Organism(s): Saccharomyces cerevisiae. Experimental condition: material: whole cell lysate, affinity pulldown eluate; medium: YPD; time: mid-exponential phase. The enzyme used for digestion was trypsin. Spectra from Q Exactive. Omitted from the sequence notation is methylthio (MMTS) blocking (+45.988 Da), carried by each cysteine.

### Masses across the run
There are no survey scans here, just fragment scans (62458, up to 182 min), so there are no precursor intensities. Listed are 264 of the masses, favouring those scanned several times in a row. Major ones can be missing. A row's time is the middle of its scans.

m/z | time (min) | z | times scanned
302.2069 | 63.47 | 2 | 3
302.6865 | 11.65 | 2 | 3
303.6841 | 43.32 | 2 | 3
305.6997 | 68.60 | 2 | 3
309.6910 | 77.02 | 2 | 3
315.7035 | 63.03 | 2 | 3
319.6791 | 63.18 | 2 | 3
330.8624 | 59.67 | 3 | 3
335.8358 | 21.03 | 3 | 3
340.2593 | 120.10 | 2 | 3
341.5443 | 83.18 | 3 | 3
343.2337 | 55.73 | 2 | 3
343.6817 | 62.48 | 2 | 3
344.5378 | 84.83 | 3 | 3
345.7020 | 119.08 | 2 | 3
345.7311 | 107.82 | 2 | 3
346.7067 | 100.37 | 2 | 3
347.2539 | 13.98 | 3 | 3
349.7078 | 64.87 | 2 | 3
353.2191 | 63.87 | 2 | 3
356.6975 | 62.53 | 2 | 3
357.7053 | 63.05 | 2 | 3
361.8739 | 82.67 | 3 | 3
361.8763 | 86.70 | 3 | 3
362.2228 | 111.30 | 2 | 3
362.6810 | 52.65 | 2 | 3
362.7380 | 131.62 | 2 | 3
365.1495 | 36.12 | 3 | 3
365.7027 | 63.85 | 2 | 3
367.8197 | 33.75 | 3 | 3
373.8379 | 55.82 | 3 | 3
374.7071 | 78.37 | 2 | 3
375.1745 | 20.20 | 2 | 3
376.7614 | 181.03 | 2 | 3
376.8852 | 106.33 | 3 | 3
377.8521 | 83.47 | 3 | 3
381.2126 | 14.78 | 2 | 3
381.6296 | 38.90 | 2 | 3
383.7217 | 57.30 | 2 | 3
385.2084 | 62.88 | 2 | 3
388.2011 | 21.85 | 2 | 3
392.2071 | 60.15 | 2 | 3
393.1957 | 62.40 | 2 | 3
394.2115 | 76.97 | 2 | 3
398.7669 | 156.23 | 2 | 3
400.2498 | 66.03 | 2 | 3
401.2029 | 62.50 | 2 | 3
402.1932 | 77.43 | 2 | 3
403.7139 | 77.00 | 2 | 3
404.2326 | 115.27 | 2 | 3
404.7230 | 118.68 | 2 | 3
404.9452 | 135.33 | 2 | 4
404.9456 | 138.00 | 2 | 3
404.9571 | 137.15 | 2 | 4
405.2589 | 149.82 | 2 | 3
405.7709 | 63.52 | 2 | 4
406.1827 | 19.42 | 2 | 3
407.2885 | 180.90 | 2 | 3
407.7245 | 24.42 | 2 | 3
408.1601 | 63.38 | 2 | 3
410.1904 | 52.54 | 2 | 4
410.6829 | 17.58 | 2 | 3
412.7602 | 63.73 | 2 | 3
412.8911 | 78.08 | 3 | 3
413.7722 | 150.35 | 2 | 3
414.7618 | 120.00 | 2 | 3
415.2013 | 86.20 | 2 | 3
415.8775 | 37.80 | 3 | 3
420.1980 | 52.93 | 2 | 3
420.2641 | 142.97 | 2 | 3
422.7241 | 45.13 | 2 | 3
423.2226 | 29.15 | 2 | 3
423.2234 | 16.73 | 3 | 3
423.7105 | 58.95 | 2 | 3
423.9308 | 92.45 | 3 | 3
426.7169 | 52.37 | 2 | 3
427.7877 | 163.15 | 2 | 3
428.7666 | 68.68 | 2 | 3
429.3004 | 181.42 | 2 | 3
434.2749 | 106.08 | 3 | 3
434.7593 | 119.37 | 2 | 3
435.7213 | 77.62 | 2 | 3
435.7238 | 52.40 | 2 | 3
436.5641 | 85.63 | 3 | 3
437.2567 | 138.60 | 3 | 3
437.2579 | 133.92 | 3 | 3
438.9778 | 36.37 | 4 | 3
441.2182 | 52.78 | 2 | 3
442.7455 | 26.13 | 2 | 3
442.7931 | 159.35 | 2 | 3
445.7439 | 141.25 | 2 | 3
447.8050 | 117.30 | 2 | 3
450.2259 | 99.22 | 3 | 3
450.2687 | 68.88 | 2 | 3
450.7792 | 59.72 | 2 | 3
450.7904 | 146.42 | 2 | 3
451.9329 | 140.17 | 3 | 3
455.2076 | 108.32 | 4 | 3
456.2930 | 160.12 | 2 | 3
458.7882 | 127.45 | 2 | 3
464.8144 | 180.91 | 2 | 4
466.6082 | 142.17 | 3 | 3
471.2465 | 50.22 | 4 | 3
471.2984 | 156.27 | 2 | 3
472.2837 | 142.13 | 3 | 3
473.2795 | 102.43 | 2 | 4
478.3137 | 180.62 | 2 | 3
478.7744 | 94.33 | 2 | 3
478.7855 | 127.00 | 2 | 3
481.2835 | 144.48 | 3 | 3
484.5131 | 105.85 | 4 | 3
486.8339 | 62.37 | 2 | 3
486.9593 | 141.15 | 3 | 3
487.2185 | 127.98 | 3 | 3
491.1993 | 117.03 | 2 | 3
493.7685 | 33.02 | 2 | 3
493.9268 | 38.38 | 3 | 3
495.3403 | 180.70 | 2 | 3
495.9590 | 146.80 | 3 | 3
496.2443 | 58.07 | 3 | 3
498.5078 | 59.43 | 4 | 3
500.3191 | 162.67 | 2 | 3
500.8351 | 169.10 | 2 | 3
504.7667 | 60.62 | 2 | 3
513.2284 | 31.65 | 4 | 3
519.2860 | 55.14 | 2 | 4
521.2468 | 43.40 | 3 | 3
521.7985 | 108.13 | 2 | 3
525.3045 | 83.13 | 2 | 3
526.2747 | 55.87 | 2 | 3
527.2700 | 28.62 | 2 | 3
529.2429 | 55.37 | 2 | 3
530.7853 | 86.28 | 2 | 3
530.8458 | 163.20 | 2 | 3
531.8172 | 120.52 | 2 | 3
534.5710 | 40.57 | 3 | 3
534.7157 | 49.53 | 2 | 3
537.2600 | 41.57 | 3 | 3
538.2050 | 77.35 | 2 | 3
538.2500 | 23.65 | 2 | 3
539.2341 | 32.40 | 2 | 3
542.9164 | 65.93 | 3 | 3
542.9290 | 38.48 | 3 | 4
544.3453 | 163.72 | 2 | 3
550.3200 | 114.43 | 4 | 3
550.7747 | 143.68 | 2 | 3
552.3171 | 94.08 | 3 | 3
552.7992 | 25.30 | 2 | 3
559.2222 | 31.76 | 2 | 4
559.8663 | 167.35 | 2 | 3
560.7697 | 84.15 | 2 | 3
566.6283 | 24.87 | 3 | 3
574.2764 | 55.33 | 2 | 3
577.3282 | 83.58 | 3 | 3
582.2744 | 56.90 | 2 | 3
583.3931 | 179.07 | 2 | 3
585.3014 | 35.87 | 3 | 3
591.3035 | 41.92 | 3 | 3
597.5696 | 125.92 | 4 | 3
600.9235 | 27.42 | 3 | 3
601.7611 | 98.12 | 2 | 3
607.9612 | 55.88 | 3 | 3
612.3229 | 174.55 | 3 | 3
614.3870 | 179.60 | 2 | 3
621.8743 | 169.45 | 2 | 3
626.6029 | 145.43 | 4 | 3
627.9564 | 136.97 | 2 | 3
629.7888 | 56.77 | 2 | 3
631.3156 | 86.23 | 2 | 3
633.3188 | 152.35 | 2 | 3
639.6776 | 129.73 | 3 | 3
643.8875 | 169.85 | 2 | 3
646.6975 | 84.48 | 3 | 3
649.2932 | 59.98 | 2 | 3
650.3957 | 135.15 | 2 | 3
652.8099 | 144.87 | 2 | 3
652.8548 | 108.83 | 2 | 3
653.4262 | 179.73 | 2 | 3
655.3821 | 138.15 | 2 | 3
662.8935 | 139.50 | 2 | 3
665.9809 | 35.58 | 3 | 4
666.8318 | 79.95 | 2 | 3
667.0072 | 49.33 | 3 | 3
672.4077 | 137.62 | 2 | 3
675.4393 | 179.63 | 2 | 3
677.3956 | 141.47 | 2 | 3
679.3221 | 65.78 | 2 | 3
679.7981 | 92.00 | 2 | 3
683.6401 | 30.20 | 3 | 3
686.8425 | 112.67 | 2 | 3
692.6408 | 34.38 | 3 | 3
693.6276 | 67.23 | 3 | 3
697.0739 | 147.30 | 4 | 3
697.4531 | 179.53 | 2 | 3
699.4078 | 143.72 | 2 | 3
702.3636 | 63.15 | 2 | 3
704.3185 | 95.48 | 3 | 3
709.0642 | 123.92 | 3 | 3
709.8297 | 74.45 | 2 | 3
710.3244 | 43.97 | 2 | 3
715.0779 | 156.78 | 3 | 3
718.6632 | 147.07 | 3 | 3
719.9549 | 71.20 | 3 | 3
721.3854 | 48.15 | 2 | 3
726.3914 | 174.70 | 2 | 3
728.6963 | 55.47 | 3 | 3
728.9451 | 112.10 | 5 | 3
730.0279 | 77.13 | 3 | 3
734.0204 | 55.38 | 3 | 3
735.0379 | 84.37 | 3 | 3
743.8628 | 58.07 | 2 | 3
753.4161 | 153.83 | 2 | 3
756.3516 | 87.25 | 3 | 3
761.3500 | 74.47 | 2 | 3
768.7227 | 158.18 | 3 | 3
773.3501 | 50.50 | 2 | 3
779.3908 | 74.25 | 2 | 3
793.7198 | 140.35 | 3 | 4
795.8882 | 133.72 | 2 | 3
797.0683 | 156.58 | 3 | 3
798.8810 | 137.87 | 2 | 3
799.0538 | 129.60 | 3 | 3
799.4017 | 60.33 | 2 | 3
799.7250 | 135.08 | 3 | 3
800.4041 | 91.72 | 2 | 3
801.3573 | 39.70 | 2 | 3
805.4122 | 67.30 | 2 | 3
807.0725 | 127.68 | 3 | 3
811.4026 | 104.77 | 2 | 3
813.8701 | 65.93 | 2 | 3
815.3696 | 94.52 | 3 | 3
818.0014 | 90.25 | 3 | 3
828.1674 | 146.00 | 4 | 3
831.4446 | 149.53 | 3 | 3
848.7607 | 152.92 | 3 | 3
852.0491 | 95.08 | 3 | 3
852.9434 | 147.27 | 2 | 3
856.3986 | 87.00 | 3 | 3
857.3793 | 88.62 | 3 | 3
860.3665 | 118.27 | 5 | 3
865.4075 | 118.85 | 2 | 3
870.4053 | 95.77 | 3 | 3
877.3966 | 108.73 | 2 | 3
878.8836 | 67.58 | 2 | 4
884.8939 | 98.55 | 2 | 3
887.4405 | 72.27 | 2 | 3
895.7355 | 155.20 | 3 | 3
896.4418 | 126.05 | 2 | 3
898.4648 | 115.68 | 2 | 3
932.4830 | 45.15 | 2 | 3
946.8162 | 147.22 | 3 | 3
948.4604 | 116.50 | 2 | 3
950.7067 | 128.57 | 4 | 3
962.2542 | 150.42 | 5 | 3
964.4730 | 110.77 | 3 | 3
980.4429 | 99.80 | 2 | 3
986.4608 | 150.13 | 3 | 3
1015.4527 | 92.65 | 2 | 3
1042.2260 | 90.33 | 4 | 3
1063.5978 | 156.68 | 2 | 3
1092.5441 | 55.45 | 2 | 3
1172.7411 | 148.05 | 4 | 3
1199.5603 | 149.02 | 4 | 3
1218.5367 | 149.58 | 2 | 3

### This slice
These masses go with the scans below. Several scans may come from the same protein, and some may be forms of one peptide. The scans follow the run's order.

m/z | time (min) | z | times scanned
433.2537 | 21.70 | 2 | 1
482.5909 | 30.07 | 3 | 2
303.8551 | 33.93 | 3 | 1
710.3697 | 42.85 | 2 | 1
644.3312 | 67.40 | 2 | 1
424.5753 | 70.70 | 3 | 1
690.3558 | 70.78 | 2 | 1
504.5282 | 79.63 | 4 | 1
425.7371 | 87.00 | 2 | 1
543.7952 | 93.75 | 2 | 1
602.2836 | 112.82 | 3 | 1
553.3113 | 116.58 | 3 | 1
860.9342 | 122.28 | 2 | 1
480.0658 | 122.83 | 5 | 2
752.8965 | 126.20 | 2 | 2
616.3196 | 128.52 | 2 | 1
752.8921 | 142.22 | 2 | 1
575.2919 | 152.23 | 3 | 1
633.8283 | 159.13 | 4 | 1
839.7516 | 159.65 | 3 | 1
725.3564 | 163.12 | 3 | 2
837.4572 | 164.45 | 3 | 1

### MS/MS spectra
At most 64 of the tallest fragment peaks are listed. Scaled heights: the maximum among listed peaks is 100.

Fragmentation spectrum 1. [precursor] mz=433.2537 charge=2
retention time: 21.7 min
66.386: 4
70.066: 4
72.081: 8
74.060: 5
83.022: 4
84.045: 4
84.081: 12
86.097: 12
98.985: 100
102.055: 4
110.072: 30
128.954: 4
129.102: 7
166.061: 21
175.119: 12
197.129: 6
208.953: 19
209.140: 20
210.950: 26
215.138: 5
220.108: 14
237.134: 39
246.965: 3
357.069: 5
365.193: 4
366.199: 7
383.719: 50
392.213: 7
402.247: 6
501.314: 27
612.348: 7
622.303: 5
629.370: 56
Peaks accounted for:
- 175.119: y_1
- 402.247: y_3
- 501.314: y_4
- 629.370: y_5
- 383.719: y_6^2
- 237.134: b_2
- 365.193: b_3
- 612.348: y_5-17
- 209.140: a_2
- 72.081: imm(V)
- 84.045: imm(Q-17)
- 110.072: imm(H)
Ranking: {"VHQVVQR": "99%"}
Protein: Transcription initiation factor IIE subunit alpha (TFA1, P36100)

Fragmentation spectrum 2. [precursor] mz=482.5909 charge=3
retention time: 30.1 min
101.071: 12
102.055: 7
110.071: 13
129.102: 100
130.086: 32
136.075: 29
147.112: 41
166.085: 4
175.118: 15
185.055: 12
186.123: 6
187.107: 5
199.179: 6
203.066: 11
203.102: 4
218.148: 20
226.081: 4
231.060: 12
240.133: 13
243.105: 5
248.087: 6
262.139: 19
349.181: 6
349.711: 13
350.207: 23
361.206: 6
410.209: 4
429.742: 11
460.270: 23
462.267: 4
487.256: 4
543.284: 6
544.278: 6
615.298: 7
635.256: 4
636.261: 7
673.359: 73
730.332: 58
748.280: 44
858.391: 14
Peaks accounted for:
- 147.112: y_1
- 262.139: y_2
- 361.206: y_3
- 460.270: y_4
- 730.332: b_6
- 858.391: b_7
- 543.284: b_9^2
- 129.102: y_1-18
- 130.086: y_1-17
- 349.711: y_6-18^2
- 350.207: y_6-17^2
- 203.102: a_2
- 101.071: imm(Q)
- 102.055: imm(E)
Ranking: {"TERVEDQKVVDK": "99%"}
Protein: Large ribosomal subunit protein eL6B (RPL6B, P05739)

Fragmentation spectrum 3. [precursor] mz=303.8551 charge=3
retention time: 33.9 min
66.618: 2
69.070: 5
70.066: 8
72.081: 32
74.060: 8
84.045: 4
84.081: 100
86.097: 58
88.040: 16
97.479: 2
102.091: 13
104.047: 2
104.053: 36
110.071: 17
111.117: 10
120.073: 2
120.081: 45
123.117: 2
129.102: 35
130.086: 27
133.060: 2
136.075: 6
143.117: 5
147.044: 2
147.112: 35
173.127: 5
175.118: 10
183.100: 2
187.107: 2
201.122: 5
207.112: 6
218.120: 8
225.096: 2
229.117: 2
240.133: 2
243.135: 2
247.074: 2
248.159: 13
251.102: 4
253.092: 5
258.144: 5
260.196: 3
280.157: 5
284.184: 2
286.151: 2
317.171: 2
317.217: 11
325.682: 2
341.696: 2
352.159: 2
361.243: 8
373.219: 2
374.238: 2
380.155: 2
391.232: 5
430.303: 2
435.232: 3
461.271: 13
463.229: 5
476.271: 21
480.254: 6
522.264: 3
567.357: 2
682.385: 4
Peaks accounted for:
- 147.112: y_1
- 74.060: y_1^2
- 260.196: y_2
- 317.217: y_3
- 430.303: y_4
- 567.357: y_5
- 284.184: y_5^2
- 682.385: y_6
- 341.696: y_6^2
- 391.232: y_7^2
- 480.254: b_4
- 325.682: b_6^2
- 129.102: y_1-18
- 130.086: y_1-17
- 463.229: b_4-17
- 317.171: b_6-17^2
- 373.219: b_7-18^2
- 352.159: internal VDH
- 72.081: imm(V)
- 84.081: imm(K-17)
- 86.097: imm(L/I)
- 88.040: imm(D)
- 110.071: imm(H)
Ranking: {"KVDHLGIK": "99%"}
Protein: Carboxypeptidase Y-deficient protein 8 (PEP8, P40335)

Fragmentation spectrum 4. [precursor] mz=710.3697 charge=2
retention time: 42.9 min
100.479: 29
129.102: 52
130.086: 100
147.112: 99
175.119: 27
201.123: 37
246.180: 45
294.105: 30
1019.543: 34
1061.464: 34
Peaks accounted for:
- 147.112: y_1
- 246.180: y_2
- 201.123: b_2
- 1061.464: b_10
- 129.102: y_1-18
- 130.086: y_1-17
Ranking: {"LSEATKNDSDLVK": "90%"}
Protein: Ceramide synthase LAC1 (LAC1, P28496)

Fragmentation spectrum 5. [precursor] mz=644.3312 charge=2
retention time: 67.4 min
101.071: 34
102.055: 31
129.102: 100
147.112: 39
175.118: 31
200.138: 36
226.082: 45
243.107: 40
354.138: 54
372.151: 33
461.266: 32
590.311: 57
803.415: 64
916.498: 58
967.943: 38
Peaks accounted for:
- 147.112: y_1
- 461.266: y_4
- 590.311: y_5
- 803.415: y_7
- 916.498: y_8
- 372.151: b_3
- 129.102: y_1-18
- 226.082: b_2-18
- 354.138: b_3-18
- 102.055: a_1
- 243.107: internal NQ
- 101.071: imm(Q)
Ranking: {"ENQINVESLNK": "99%"}
Protein: Exocyst complex component SEC5 (SEC5, P89102)

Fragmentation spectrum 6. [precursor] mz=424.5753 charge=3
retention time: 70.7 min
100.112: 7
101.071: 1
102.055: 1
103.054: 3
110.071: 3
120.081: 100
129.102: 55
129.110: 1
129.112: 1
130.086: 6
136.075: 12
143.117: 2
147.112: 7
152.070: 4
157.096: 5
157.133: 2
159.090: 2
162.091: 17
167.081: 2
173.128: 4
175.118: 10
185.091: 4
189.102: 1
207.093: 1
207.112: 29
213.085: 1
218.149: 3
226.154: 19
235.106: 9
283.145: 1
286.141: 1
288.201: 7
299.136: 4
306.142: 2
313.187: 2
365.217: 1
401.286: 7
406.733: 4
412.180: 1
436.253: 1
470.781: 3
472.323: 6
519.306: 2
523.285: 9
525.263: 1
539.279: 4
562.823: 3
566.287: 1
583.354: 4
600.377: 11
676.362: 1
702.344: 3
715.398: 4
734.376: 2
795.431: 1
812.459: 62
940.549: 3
Peaks accounted for:
- 175.118: y_1
- 288.201: y_2
- 401.286: y_3
- 472.323: y_4
- 600.377: y_5
- 812.459: y_7
- 406.733: y_7^2
- 940.549: y_8
- 470.781: y_8^2
- 519.306: y_9^2
- 562.823: y_10^2
- 235.106: b_2
- 583.354: y_5-17
- 795.431: y_7-17
- 207.112: a_2
- 157.096: internal SP-28
- 167.081: internal SP-18
- 185.091: internal SP
- 213.085: internal PD
- 226.154: internal PK
- 313.187: internal SPK
- 412.180: internal PDQA
- 525.263: internal PDQAL
- 566.287: internal PKPDQ
- 101.071: imm(Q)
- 120.081: imm(F)
- 129.112: imm(R)
Ranking: {"FSPKPDQALIR": "99%"}
Protein: Protein-lysine N-methyltransferase EFM1 (EFM1, P38732)

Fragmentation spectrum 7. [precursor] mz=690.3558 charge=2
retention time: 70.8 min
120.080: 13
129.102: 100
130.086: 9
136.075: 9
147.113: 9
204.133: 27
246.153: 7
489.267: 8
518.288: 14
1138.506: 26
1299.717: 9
Peaks accounted for:
- 147.113: y_1
- 204.133: y_2
- 489.267: y_5
- 1138.506: y_10
- 129.102: y_1-18
- 130.086: y_1-17
- 136.075: imm(Y)
Ranking: {"KILEEYDGDIGK": "90%"}
Protein: Glucose-signaling factor 2 (GSF2, Q04697)

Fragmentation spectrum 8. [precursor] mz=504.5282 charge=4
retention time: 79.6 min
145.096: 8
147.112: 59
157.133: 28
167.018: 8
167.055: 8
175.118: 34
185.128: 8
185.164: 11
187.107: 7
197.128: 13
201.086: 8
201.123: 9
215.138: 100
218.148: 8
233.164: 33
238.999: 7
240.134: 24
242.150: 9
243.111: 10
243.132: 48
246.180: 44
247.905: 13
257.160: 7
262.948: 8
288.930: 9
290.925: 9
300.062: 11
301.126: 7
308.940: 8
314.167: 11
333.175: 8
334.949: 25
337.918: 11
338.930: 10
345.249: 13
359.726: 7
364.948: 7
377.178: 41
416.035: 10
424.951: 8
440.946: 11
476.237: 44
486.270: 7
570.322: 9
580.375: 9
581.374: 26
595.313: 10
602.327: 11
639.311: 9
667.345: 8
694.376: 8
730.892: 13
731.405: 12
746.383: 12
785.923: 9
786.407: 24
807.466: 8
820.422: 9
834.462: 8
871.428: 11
Peaks accounted for:
- 147.112: y_1
- 246.180: y_2
- 345.249: y_3
- 581.374: y_5
- 359.726: y_6^2
- 602.327: y_10^2
- 730.892: y_12^2
- 243.132: b_2
- 314.167: b_3
- 785.923: y_13-18^2
- 215.138: a_2
Ranking: {"LEALQKELEDQHHVVVK": "99%"}
Protein: Very-long-chain 3-oxoacyl-CoA reductase (IFA38, P38286) (or a close relative)

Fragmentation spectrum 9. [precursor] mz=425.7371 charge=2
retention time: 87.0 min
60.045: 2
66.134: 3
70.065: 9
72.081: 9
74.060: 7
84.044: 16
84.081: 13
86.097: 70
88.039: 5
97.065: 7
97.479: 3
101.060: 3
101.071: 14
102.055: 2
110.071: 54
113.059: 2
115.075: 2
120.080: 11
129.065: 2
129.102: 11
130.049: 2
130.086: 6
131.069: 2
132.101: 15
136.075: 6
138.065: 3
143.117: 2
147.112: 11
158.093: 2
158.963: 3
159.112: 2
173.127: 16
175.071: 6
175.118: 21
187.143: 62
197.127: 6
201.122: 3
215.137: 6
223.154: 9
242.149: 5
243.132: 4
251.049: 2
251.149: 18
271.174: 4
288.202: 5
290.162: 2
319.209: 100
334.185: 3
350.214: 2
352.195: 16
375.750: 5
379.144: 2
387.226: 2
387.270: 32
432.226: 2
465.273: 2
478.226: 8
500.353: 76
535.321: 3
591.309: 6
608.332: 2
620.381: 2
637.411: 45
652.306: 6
Peaks accounted for:
- 132.101: y_1
- 478.226: b_4
- 591.309: b_5
- 242.149: y_2-18
- 243.132: y_2-17
- 84.044: imm(Q-17)
- 84.081: imm(K-17)
- 86.097: imm(L/I)
- 88.039: imm(D)
- 101.071: imm(Q)
- 136.075: imm(Y)
Ranking: {"KAYDLQI": "80%"}
Protein: Protein-lysine N-methyltransferase EFM1 (EFM1, P38732), if the peptide is right

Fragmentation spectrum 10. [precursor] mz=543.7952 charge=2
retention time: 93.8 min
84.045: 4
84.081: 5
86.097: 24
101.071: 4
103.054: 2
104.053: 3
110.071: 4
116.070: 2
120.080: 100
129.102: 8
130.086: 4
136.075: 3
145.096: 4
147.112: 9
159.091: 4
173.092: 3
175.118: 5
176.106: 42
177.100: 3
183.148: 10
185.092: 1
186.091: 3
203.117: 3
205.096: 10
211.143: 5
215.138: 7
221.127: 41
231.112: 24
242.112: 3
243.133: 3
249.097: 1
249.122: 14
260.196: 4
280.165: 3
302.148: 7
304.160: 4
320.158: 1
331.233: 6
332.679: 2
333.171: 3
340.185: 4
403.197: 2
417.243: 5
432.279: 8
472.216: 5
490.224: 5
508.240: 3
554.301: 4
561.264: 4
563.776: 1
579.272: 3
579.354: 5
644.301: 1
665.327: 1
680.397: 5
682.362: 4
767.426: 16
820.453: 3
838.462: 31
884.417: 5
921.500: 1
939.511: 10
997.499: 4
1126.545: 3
Peaks accounted for:
- 147.112: y_1
- 260.196: y_2
- 331.233: y_3
- 432.279: y_4
- 680.397: y_6
- 767.426: y_7
- 838.462: y_8
- 939.511: y_9
- 249.122: b_2
- 320.158: b_3
- 508.240: b_5
- 129.102: y_1-18
- 130.086: y_1-17
- 820.453: y_8-18
- 921.500: y_9-18
- 231.112: b_2-18
- 302.148: b_3-18
- 490.224: b_5-18
- 221.127: a_2
- 145.096: internal TA-28
- 173.092: internal TA
- 84.081: imm(K-17)
- 86.097: imm(L/I)
- 120.080: imm(F)
Ranking: {"FTASTFTAIK": "99%"}
Protein: Glucose-signaling factor 2 (GSF2, Q04697)

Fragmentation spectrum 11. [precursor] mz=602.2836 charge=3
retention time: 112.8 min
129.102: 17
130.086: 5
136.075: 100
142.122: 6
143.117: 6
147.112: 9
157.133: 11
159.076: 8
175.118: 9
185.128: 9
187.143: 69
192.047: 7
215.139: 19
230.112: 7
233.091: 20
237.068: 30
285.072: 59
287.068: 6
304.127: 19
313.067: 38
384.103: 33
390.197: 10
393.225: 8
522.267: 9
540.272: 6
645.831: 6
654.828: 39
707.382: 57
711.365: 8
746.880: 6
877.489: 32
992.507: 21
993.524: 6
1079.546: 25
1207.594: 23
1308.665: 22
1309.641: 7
Peaks accounted for:
- 175.118: y_1
- 393.225: y_3
- 522.267: y_4
- 707.382: y_6
- 877.489: y_8
- 992.507: y_9
- 1079.546: y_10
- 540.272: y_10^2
- 1207.594: y_12
- 1308.665: y_13
- 654.828: y_13^2
- 711.365: y_14^2
- 746.880: y_15^2
- 313.067: b_2
- 384.103: b_3
- 645.831: y_13-18^2
- 285.072: a_2
- 157.133: internal AI-28
- 159.076: internal TG
- 185.128: internal AI
- 187.143: internal IT-28
- 215.139: internal IT
- 230.112: internal TGA
- 136.075: imm(Y)
Ranking: {"YCAITGASDGIGKEFAR": "99%"}
Protein: Very-long-chain 3-oxoacyl-CoA reductase (IFA38, P38286)

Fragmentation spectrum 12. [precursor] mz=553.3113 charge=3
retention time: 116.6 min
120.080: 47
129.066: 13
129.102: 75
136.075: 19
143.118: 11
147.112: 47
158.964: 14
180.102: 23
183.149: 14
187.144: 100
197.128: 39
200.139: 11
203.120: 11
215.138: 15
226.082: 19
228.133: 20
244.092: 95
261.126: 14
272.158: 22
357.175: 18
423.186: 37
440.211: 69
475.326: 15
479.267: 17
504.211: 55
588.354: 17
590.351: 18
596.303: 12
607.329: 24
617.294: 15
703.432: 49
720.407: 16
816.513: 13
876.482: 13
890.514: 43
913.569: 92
Peaks accounted for:
- 147.112: y_1
- 475.326: y_4
- 590.351: y_5
- 703.432: y_6
- 816.513: y_7
- 913.569: y_8
- 261.126: b_2
- 504.211: b_4
- 617.294: b_5
- 129.102: y_1-18
- 197.128: b_2-64
- 440.211: b_4-64
- 357.175: internal DQI
Ranking: {"LM[Oxidation]DQIQPIIDSLKK": "99%"}
Protein: Transcription initiation factor IIE subunit alpha (TFA1, P36100)

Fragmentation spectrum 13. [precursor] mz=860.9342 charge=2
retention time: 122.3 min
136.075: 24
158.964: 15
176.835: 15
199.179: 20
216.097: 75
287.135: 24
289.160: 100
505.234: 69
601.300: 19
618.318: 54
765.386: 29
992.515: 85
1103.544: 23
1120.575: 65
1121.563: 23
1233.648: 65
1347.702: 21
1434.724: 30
Peaks accounted for:
- 289.160: y_2
- 505.234: y_4
- 618.318: y_5
- 765.386: y_6
- 992.515: y_8
- 1120.575: y_9
- 1233.648: y_10
- 1347.702: y_11
- 1434.724: y_12
- 216.097: b_2
- 287.135: b_3
- 601.300: b_6
- 1103.544: b_10
Ranking: {"TNASNLQNLFLTDNR": "99%"}
Protein: Adenylate cyclase (CYR1, P08678)

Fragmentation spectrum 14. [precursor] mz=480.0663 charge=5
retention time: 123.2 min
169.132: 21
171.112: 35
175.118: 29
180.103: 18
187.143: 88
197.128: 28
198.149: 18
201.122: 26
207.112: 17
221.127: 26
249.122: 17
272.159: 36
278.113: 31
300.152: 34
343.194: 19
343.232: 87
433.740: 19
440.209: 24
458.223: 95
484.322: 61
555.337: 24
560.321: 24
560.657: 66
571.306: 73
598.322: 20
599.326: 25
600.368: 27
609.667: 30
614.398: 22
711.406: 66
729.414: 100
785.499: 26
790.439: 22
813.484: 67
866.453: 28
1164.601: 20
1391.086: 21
Peaks accounted for:
- 343.232: y_3
- 600.368: y_5
- 729.414: y_6
- 433.740: y_7^2
- 790.439: y_13^2
- 560.321: y_14^3
- 272.159: b_3
- 343.194: b_4
- 458.223: b_5
- 571.306: b_6
- 711.406: y_6-18
- 598.322: y_10-18^2
- 440.209: b_5-18
- 169.132: internal PV-28
- 171.112: internal GL
- 197.128: internal PV
- 201.122: internal SI
- 300.152: internal LAD
Ranking: {"TGLADLM[Oxidation]VLRPSIFHEKEPVK": "99%"}
Protein: Glucose-signaling factor 2 (GSF2, Q04697)

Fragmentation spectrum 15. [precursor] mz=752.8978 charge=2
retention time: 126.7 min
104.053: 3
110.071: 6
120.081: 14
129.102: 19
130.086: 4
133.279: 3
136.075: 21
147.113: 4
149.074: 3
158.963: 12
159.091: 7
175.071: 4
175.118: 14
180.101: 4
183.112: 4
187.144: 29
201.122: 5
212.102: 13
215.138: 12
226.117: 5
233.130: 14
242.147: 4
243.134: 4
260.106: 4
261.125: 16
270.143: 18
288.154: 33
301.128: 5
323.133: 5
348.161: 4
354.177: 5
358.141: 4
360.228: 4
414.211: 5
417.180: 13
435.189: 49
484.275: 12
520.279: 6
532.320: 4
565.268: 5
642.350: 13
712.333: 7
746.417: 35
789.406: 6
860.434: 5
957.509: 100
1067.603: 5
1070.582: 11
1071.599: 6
Peaks accounted for:
- 147.113: y_1
- 746.417: y_6
- 957.509: y_8
- 175.071: b_2
- 288.154: b_3
- 435.189: b_4
- 129.102: y_1-18
- 130.086: y_1-17
- 270.143: b_3-18
- 417.180: b_4-18
- 484.275: b_5-64
- 183.112: internal SL-18
- 201.122: internal SL
- 212.102: internal PN
- 226.117: internal PQ
- 233.130: internal LM[Oxidation]-28
- 261.125: internal LM[Oxidation]
- 354.177: internal PQQ
- 565.268: internal PNPQQ
- 712.333: internal PNPQQF
- 104.053: imm(M)
- 120.081: imm(F)
Ranking: {"SSLM[Oxidation]IPNPQQFVK": "99%"}
Protein: Very-long-chain 3-oxoacyl-CoA reductase (IFA38, P38286) (or a close relative)

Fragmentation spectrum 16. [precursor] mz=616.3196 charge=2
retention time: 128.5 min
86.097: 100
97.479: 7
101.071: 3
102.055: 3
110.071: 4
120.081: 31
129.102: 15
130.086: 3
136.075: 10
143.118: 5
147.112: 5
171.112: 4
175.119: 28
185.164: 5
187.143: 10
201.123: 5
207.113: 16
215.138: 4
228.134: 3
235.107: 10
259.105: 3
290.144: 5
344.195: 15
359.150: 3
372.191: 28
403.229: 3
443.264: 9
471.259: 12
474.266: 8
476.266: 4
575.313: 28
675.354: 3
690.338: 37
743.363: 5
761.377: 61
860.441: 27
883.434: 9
Peaks accounted for:
- 175.119: y_1
- 290.144: y_2
- 403.229: y_3
- 474.266: y_4
- 575.313: y_5
- 690.338: y_6
- 761.377: y_7
- 860.441: y_8
- 259.105: b_2
- 372.191: b_3
- 471.259: b_4
- 743.363: y_7-18
- 344.195: a_3
- 443.264: a_4
- 143.118: internal VA-28
- 171.112: internal VA
- 86.097: imm(L/I)
- 101.071: imm(Q)
- 120.081: imm(F)
Ranking: {"[Gln->pyro-Glu]-QFIVADTAIDR": "99%"}
Protein: Protein-lysine N-methyltransferase EFM1 (EFM1, P38732)

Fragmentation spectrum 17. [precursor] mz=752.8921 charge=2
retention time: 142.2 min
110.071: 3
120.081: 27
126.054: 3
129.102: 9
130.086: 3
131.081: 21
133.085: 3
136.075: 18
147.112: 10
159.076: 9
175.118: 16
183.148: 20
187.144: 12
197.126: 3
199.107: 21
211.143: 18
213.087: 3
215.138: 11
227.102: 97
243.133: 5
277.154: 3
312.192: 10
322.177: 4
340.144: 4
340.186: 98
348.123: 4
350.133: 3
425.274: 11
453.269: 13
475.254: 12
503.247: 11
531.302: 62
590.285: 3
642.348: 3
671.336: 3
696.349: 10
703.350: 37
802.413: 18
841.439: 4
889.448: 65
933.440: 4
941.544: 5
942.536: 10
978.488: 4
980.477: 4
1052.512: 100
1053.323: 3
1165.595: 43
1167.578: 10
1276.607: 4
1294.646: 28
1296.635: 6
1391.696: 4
Peaks accounted for:
- 175.118: y_1
- 531.302: y_4
- 703.350: y_6
- 802.413: y_7
- 889.448: y_8
- 1052.512: y_9
- 1165.595: y_10
- 1294.646: y_11
- 1391.696: y_12
- 696.349: y_12^2
- 211.143: b_2
- 340.186: b_3
- 453.269: b_4
- 322.177: b_3-18
- 841.439: b_8-18
- 183.148: a_2
- 312.192: a_3
- 425.274: a_4
- 199.107: internal PE-28
- 215.138: internal EI-28
- 227.102: internal PE
- 243.133: internal EI
- 277.154: internal IY
- 503.247: internal PEIY
- 136.075: imm(Y)
Ranking: {"IPEIYSVGDWGIR": "99%"}
Protein: Protein-lysine N-methyltransferase EFM1 (EFM1, P38732)

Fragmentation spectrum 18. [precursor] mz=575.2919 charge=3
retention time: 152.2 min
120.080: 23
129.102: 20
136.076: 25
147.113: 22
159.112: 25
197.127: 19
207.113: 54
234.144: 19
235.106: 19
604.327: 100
Peaks accounted for:
- 147.113: y_1
- 234.144: y_2
- 604.327: y_6
- 235.106: b_2
- 129.102: y_1-18
- 207.113: a_2
- 120.080: imm(F)
Ranking: {"SFLQGWSNSLAGELSK": "90%"}
Protein: Very-long-chain 3-oxoacyl-CoA reductase (IFA38, P38286)

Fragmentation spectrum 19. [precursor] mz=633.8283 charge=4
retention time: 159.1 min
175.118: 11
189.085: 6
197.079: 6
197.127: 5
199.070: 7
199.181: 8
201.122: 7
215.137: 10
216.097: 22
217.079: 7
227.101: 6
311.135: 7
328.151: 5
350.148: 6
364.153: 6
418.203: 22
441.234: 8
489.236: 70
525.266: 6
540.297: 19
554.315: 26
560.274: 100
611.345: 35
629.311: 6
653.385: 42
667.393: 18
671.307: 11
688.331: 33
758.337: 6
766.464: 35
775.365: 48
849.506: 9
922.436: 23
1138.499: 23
Peaks accounted for:
- 175.118: y_1
- 418.203: y_3
- 489.236: y_4
- 560.274: y_5
- 688.331: y_6
- 775.365: y_7
- 922.436: y_8
- 1138.499: y_10
- 197.127: b_2
- 540.297: b_5
- 653.385: b_6
- 766.464: b_7
- 671.307: y_6-17
- 758.337: y_7-17
- 849.506: b_8-18
- 629.311: p-18^4
- 189.085: internal TS
- 199.070: internal SE-18
- 201.122: internal LS
- 215.137: internal TL
- 216.097: internal SQ
- 217.079: internal SE
- 227.101: internal PE
- 441.234: internal PETL
- 554.315: internal PETLL
- 667.393: internal PETLLI
Ranking: {"VPETLLITSQQALSEFSQAANER": "99%"}
Protein: Protein-lysine N-methyltransferase EFM1 (EFM1, P38732)

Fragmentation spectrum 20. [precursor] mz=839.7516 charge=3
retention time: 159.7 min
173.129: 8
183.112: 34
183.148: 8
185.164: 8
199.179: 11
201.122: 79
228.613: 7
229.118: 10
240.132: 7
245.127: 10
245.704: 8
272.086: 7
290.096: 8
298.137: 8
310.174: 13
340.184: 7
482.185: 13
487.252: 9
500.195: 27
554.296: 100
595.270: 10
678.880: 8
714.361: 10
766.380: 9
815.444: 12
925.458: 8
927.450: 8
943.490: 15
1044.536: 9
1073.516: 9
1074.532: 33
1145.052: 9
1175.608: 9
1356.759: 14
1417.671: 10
Peaks accounted for:
- 310.174: y_2
- 554.296: y_4
- 943.490: y_7
- 1074.532: y_8
- 1417.671: y_11
- 229.118: b_2
- 298.137: b_3-18
- 500.195: b_5-18
- 201.122: a_2
- 245.127: internal PF
- 272.086: internal SDS-18
- 290.096: internal SDS
- 487.252: internal EFLP
Ranking: {"EVSDSIVIEKEDVMEFLPFYK": "90%"}
Protein: Protein-lysine N-methyltransferase EFM1 (EFM1, P38732)

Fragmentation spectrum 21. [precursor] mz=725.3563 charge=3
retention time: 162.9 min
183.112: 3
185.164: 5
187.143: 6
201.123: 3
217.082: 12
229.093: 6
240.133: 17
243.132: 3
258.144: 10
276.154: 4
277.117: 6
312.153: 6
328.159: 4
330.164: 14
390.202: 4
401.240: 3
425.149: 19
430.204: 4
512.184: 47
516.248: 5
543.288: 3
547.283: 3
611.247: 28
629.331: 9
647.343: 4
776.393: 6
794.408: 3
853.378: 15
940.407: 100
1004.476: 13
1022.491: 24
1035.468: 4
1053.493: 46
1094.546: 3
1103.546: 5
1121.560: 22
Peaks accounted for:
- 276.154: y_2
- 425.149: y_3
- 512.184: y_4
- 611.247: y_5
- 853.378: y_7
- 940.407: y_8
- 1053.493: y_9
- 258.144: b_2
- 647.343: b_5
- 794.408: b_6
- 1022.491: b_9
- 1121.560: b_10
- 240.133: b_2-18
- 516.248: b_4-18
- 629.331: b_5-18
- 776.393: b_6-18
- 1004.476: b_9-18
- 1103.546: b_10-18
- 183.112: internal IS-18
- 201.123: internal IS
- 217.082: internal SE
- 229.093: internal GGN
- 243.132: internal EL
- 277.117: internal FE
- 312.153: internal ISE-18
- 328.159: internal GGNV
- 330.164: internal ISE
- 390.202: internal FEL
Ranking: {"EKFELFGGNVISELVSCEK": "99%"}
Protein: Hsp90 co-chaperone AHA1 (AHA1, Q12449)

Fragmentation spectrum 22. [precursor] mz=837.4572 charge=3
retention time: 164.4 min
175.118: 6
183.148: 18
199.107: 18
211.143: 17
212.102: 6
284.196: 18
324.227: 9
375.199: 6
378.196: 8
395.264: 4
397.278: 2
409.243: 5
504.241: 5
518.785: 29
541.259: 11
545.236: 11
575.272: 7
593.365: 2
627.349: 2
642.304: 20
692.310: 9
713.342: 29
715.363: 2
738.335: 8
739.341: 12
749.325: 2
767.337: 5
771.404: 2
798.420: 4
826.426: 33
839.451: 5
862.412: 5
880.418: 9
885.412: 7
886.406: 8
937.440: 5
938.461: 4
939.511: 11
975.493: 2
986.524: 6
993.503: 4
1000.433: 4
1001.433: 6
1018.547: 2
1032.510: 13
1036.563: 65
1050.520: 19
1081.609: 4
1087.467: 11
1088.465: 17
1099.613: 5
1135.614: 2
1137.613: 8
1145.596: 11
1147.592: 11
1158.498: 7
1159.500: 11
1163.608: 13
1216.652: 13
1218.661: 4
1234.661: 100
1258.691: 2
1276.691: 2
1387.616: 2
Peaks accounted for:
- 378.196: y_4
- 541.259: y_5
- 642.304: y_6
- 713.342: y_7
- 826.426: y_8
- 939.511: y_9
- 1036.563: y_10
- 518.785: y_10^2
- 1137.613: y_11
- 1234.661: y_12
- 284.196: b_3
- 397.278: b_4
- 993.503: b_10
- 1050.520: b_11
- 1163.608: b_12
- 1276.691: b_13
- 1018.547: y_10-18
- 1216.652: y_12-18
- 1218.661: y_24-17^2
- 627.349: b_6-18
- 771.404: b_8-18
- 975.493: b_10-18
- 986.524: b_11-64
- 1032.510: b_11-18
- 1099.613: b_12-64
- 1145.596: b_12-18
- 1258.691: b_13-18
- 1135.614: a_12
- 183.148: internal IP-28
- 199.107: internal PT
- 211.143: internal IP
- 324.227: internal LIP
- 375.199: internal FGGL
- 395.264: internal PLLA
- 409.243: internal IPTP
- 593.365: internal PTPLLA
Ranking: {"GLILTM[Oxidation]GSFGGLIPTPLLATYSGSK": "99%"}
Protein: Very-long-chain 3-oxoacyl-CoA reductase (IFA38, P38286) (or a close relative)

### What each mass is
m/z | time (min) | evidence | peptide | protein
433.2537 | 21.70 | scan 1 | VHQVVQR | TFA1
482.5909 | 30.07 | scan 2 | TERVEDQKVVDK | RPL6B
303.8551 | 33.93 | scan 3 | KVDHLGIK | PEP8
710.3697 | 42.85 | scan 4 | LSEATKNDSDLVK | LAC1
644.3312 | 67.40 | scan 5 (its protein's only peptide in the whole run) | ENQINVESLNK | SEC5 (rests on one peptide)
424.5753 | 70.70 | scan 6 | FSPKPDQALIR | EFM1
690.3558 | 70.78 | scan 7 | KILEEYDGDIGK | GSF2
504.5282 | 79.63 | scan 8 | LEALQKELEDQHHVVVK | IFA38 (or a close relative)
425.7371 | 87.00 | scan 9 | KAYDLQI (uncertain) | EFM1, if the peptide is right
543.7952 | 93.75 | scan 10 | FTASTFTAIK | GSF2
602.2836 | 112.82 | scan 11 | YCAITGASDGIGKEFAR | IFA38
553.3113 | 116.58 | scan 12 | LM[Oxidation]DQIQPIIDSLKK | TFA1
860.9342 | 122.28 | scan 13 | TNASNLQNLFLTDNR | CYR1
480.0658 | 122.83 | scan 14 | TGLADLM[Oxidation]VLRPSIFHEKEPVK | GSF2
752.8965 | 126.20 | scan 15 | SSLM[Oxidation]IPNPQQFVK | IFA38 (or a close relative)
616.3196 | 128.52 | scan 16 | [Gln->pyro-Glu]-QFIVADTAIDR | EFM1
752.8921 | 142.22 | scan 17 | IPEIYSVGDWGIR | EFM1
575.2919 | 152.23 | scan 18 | SFLQGWSNSLAGELSK | IFA38
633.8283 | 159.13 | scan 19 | VPETLLITSQQALSEFSQAANER | EFM1
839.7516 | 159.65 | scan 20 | EVSDSIVIEKEDVMEFLPFYK | EFM1
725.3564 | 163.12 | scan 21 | EKFELFGGNVISELVSCEK | AHA1
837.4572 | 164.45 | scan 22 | GLILTM[Oxidation]GSFGGLIPTPLLATYSGSK | IFA38 (or a close relative)

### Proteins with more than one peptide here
- Scans 1 and 12: 2 peptides of Transcription initiation factor IIE subunit alpha (TFA1, P36100). These scans cover residues 102-108 and 175-188 of its 482 residues.
- Scans 6, 16, 17, 19 and 20: 5 peptides of Protein-lysine N-methyltransferase EFM1 (EFM1, P38732). These scans cover residues 43-76, 509-529 and 539-562 of its 585 residues. Scan 9 may belong here too.
- Scans 7, 10 and 14: 3 peptides of Glucose-signaling factor 2 (GSF2, Q04697). These scans cover residues 37-57, 307-316 and 337-348 of its 403 residues.
- Scans 8, 11, 15, 18 and 22: 5 peptides of Very-long-chain 3-oxoacyl-CoA reductase (IFA38, P38286). These scans cover residues 64-80, 99-115, 203-243 and 266-278 of its 347 residues. 3 of the peptides could also come from a close relative.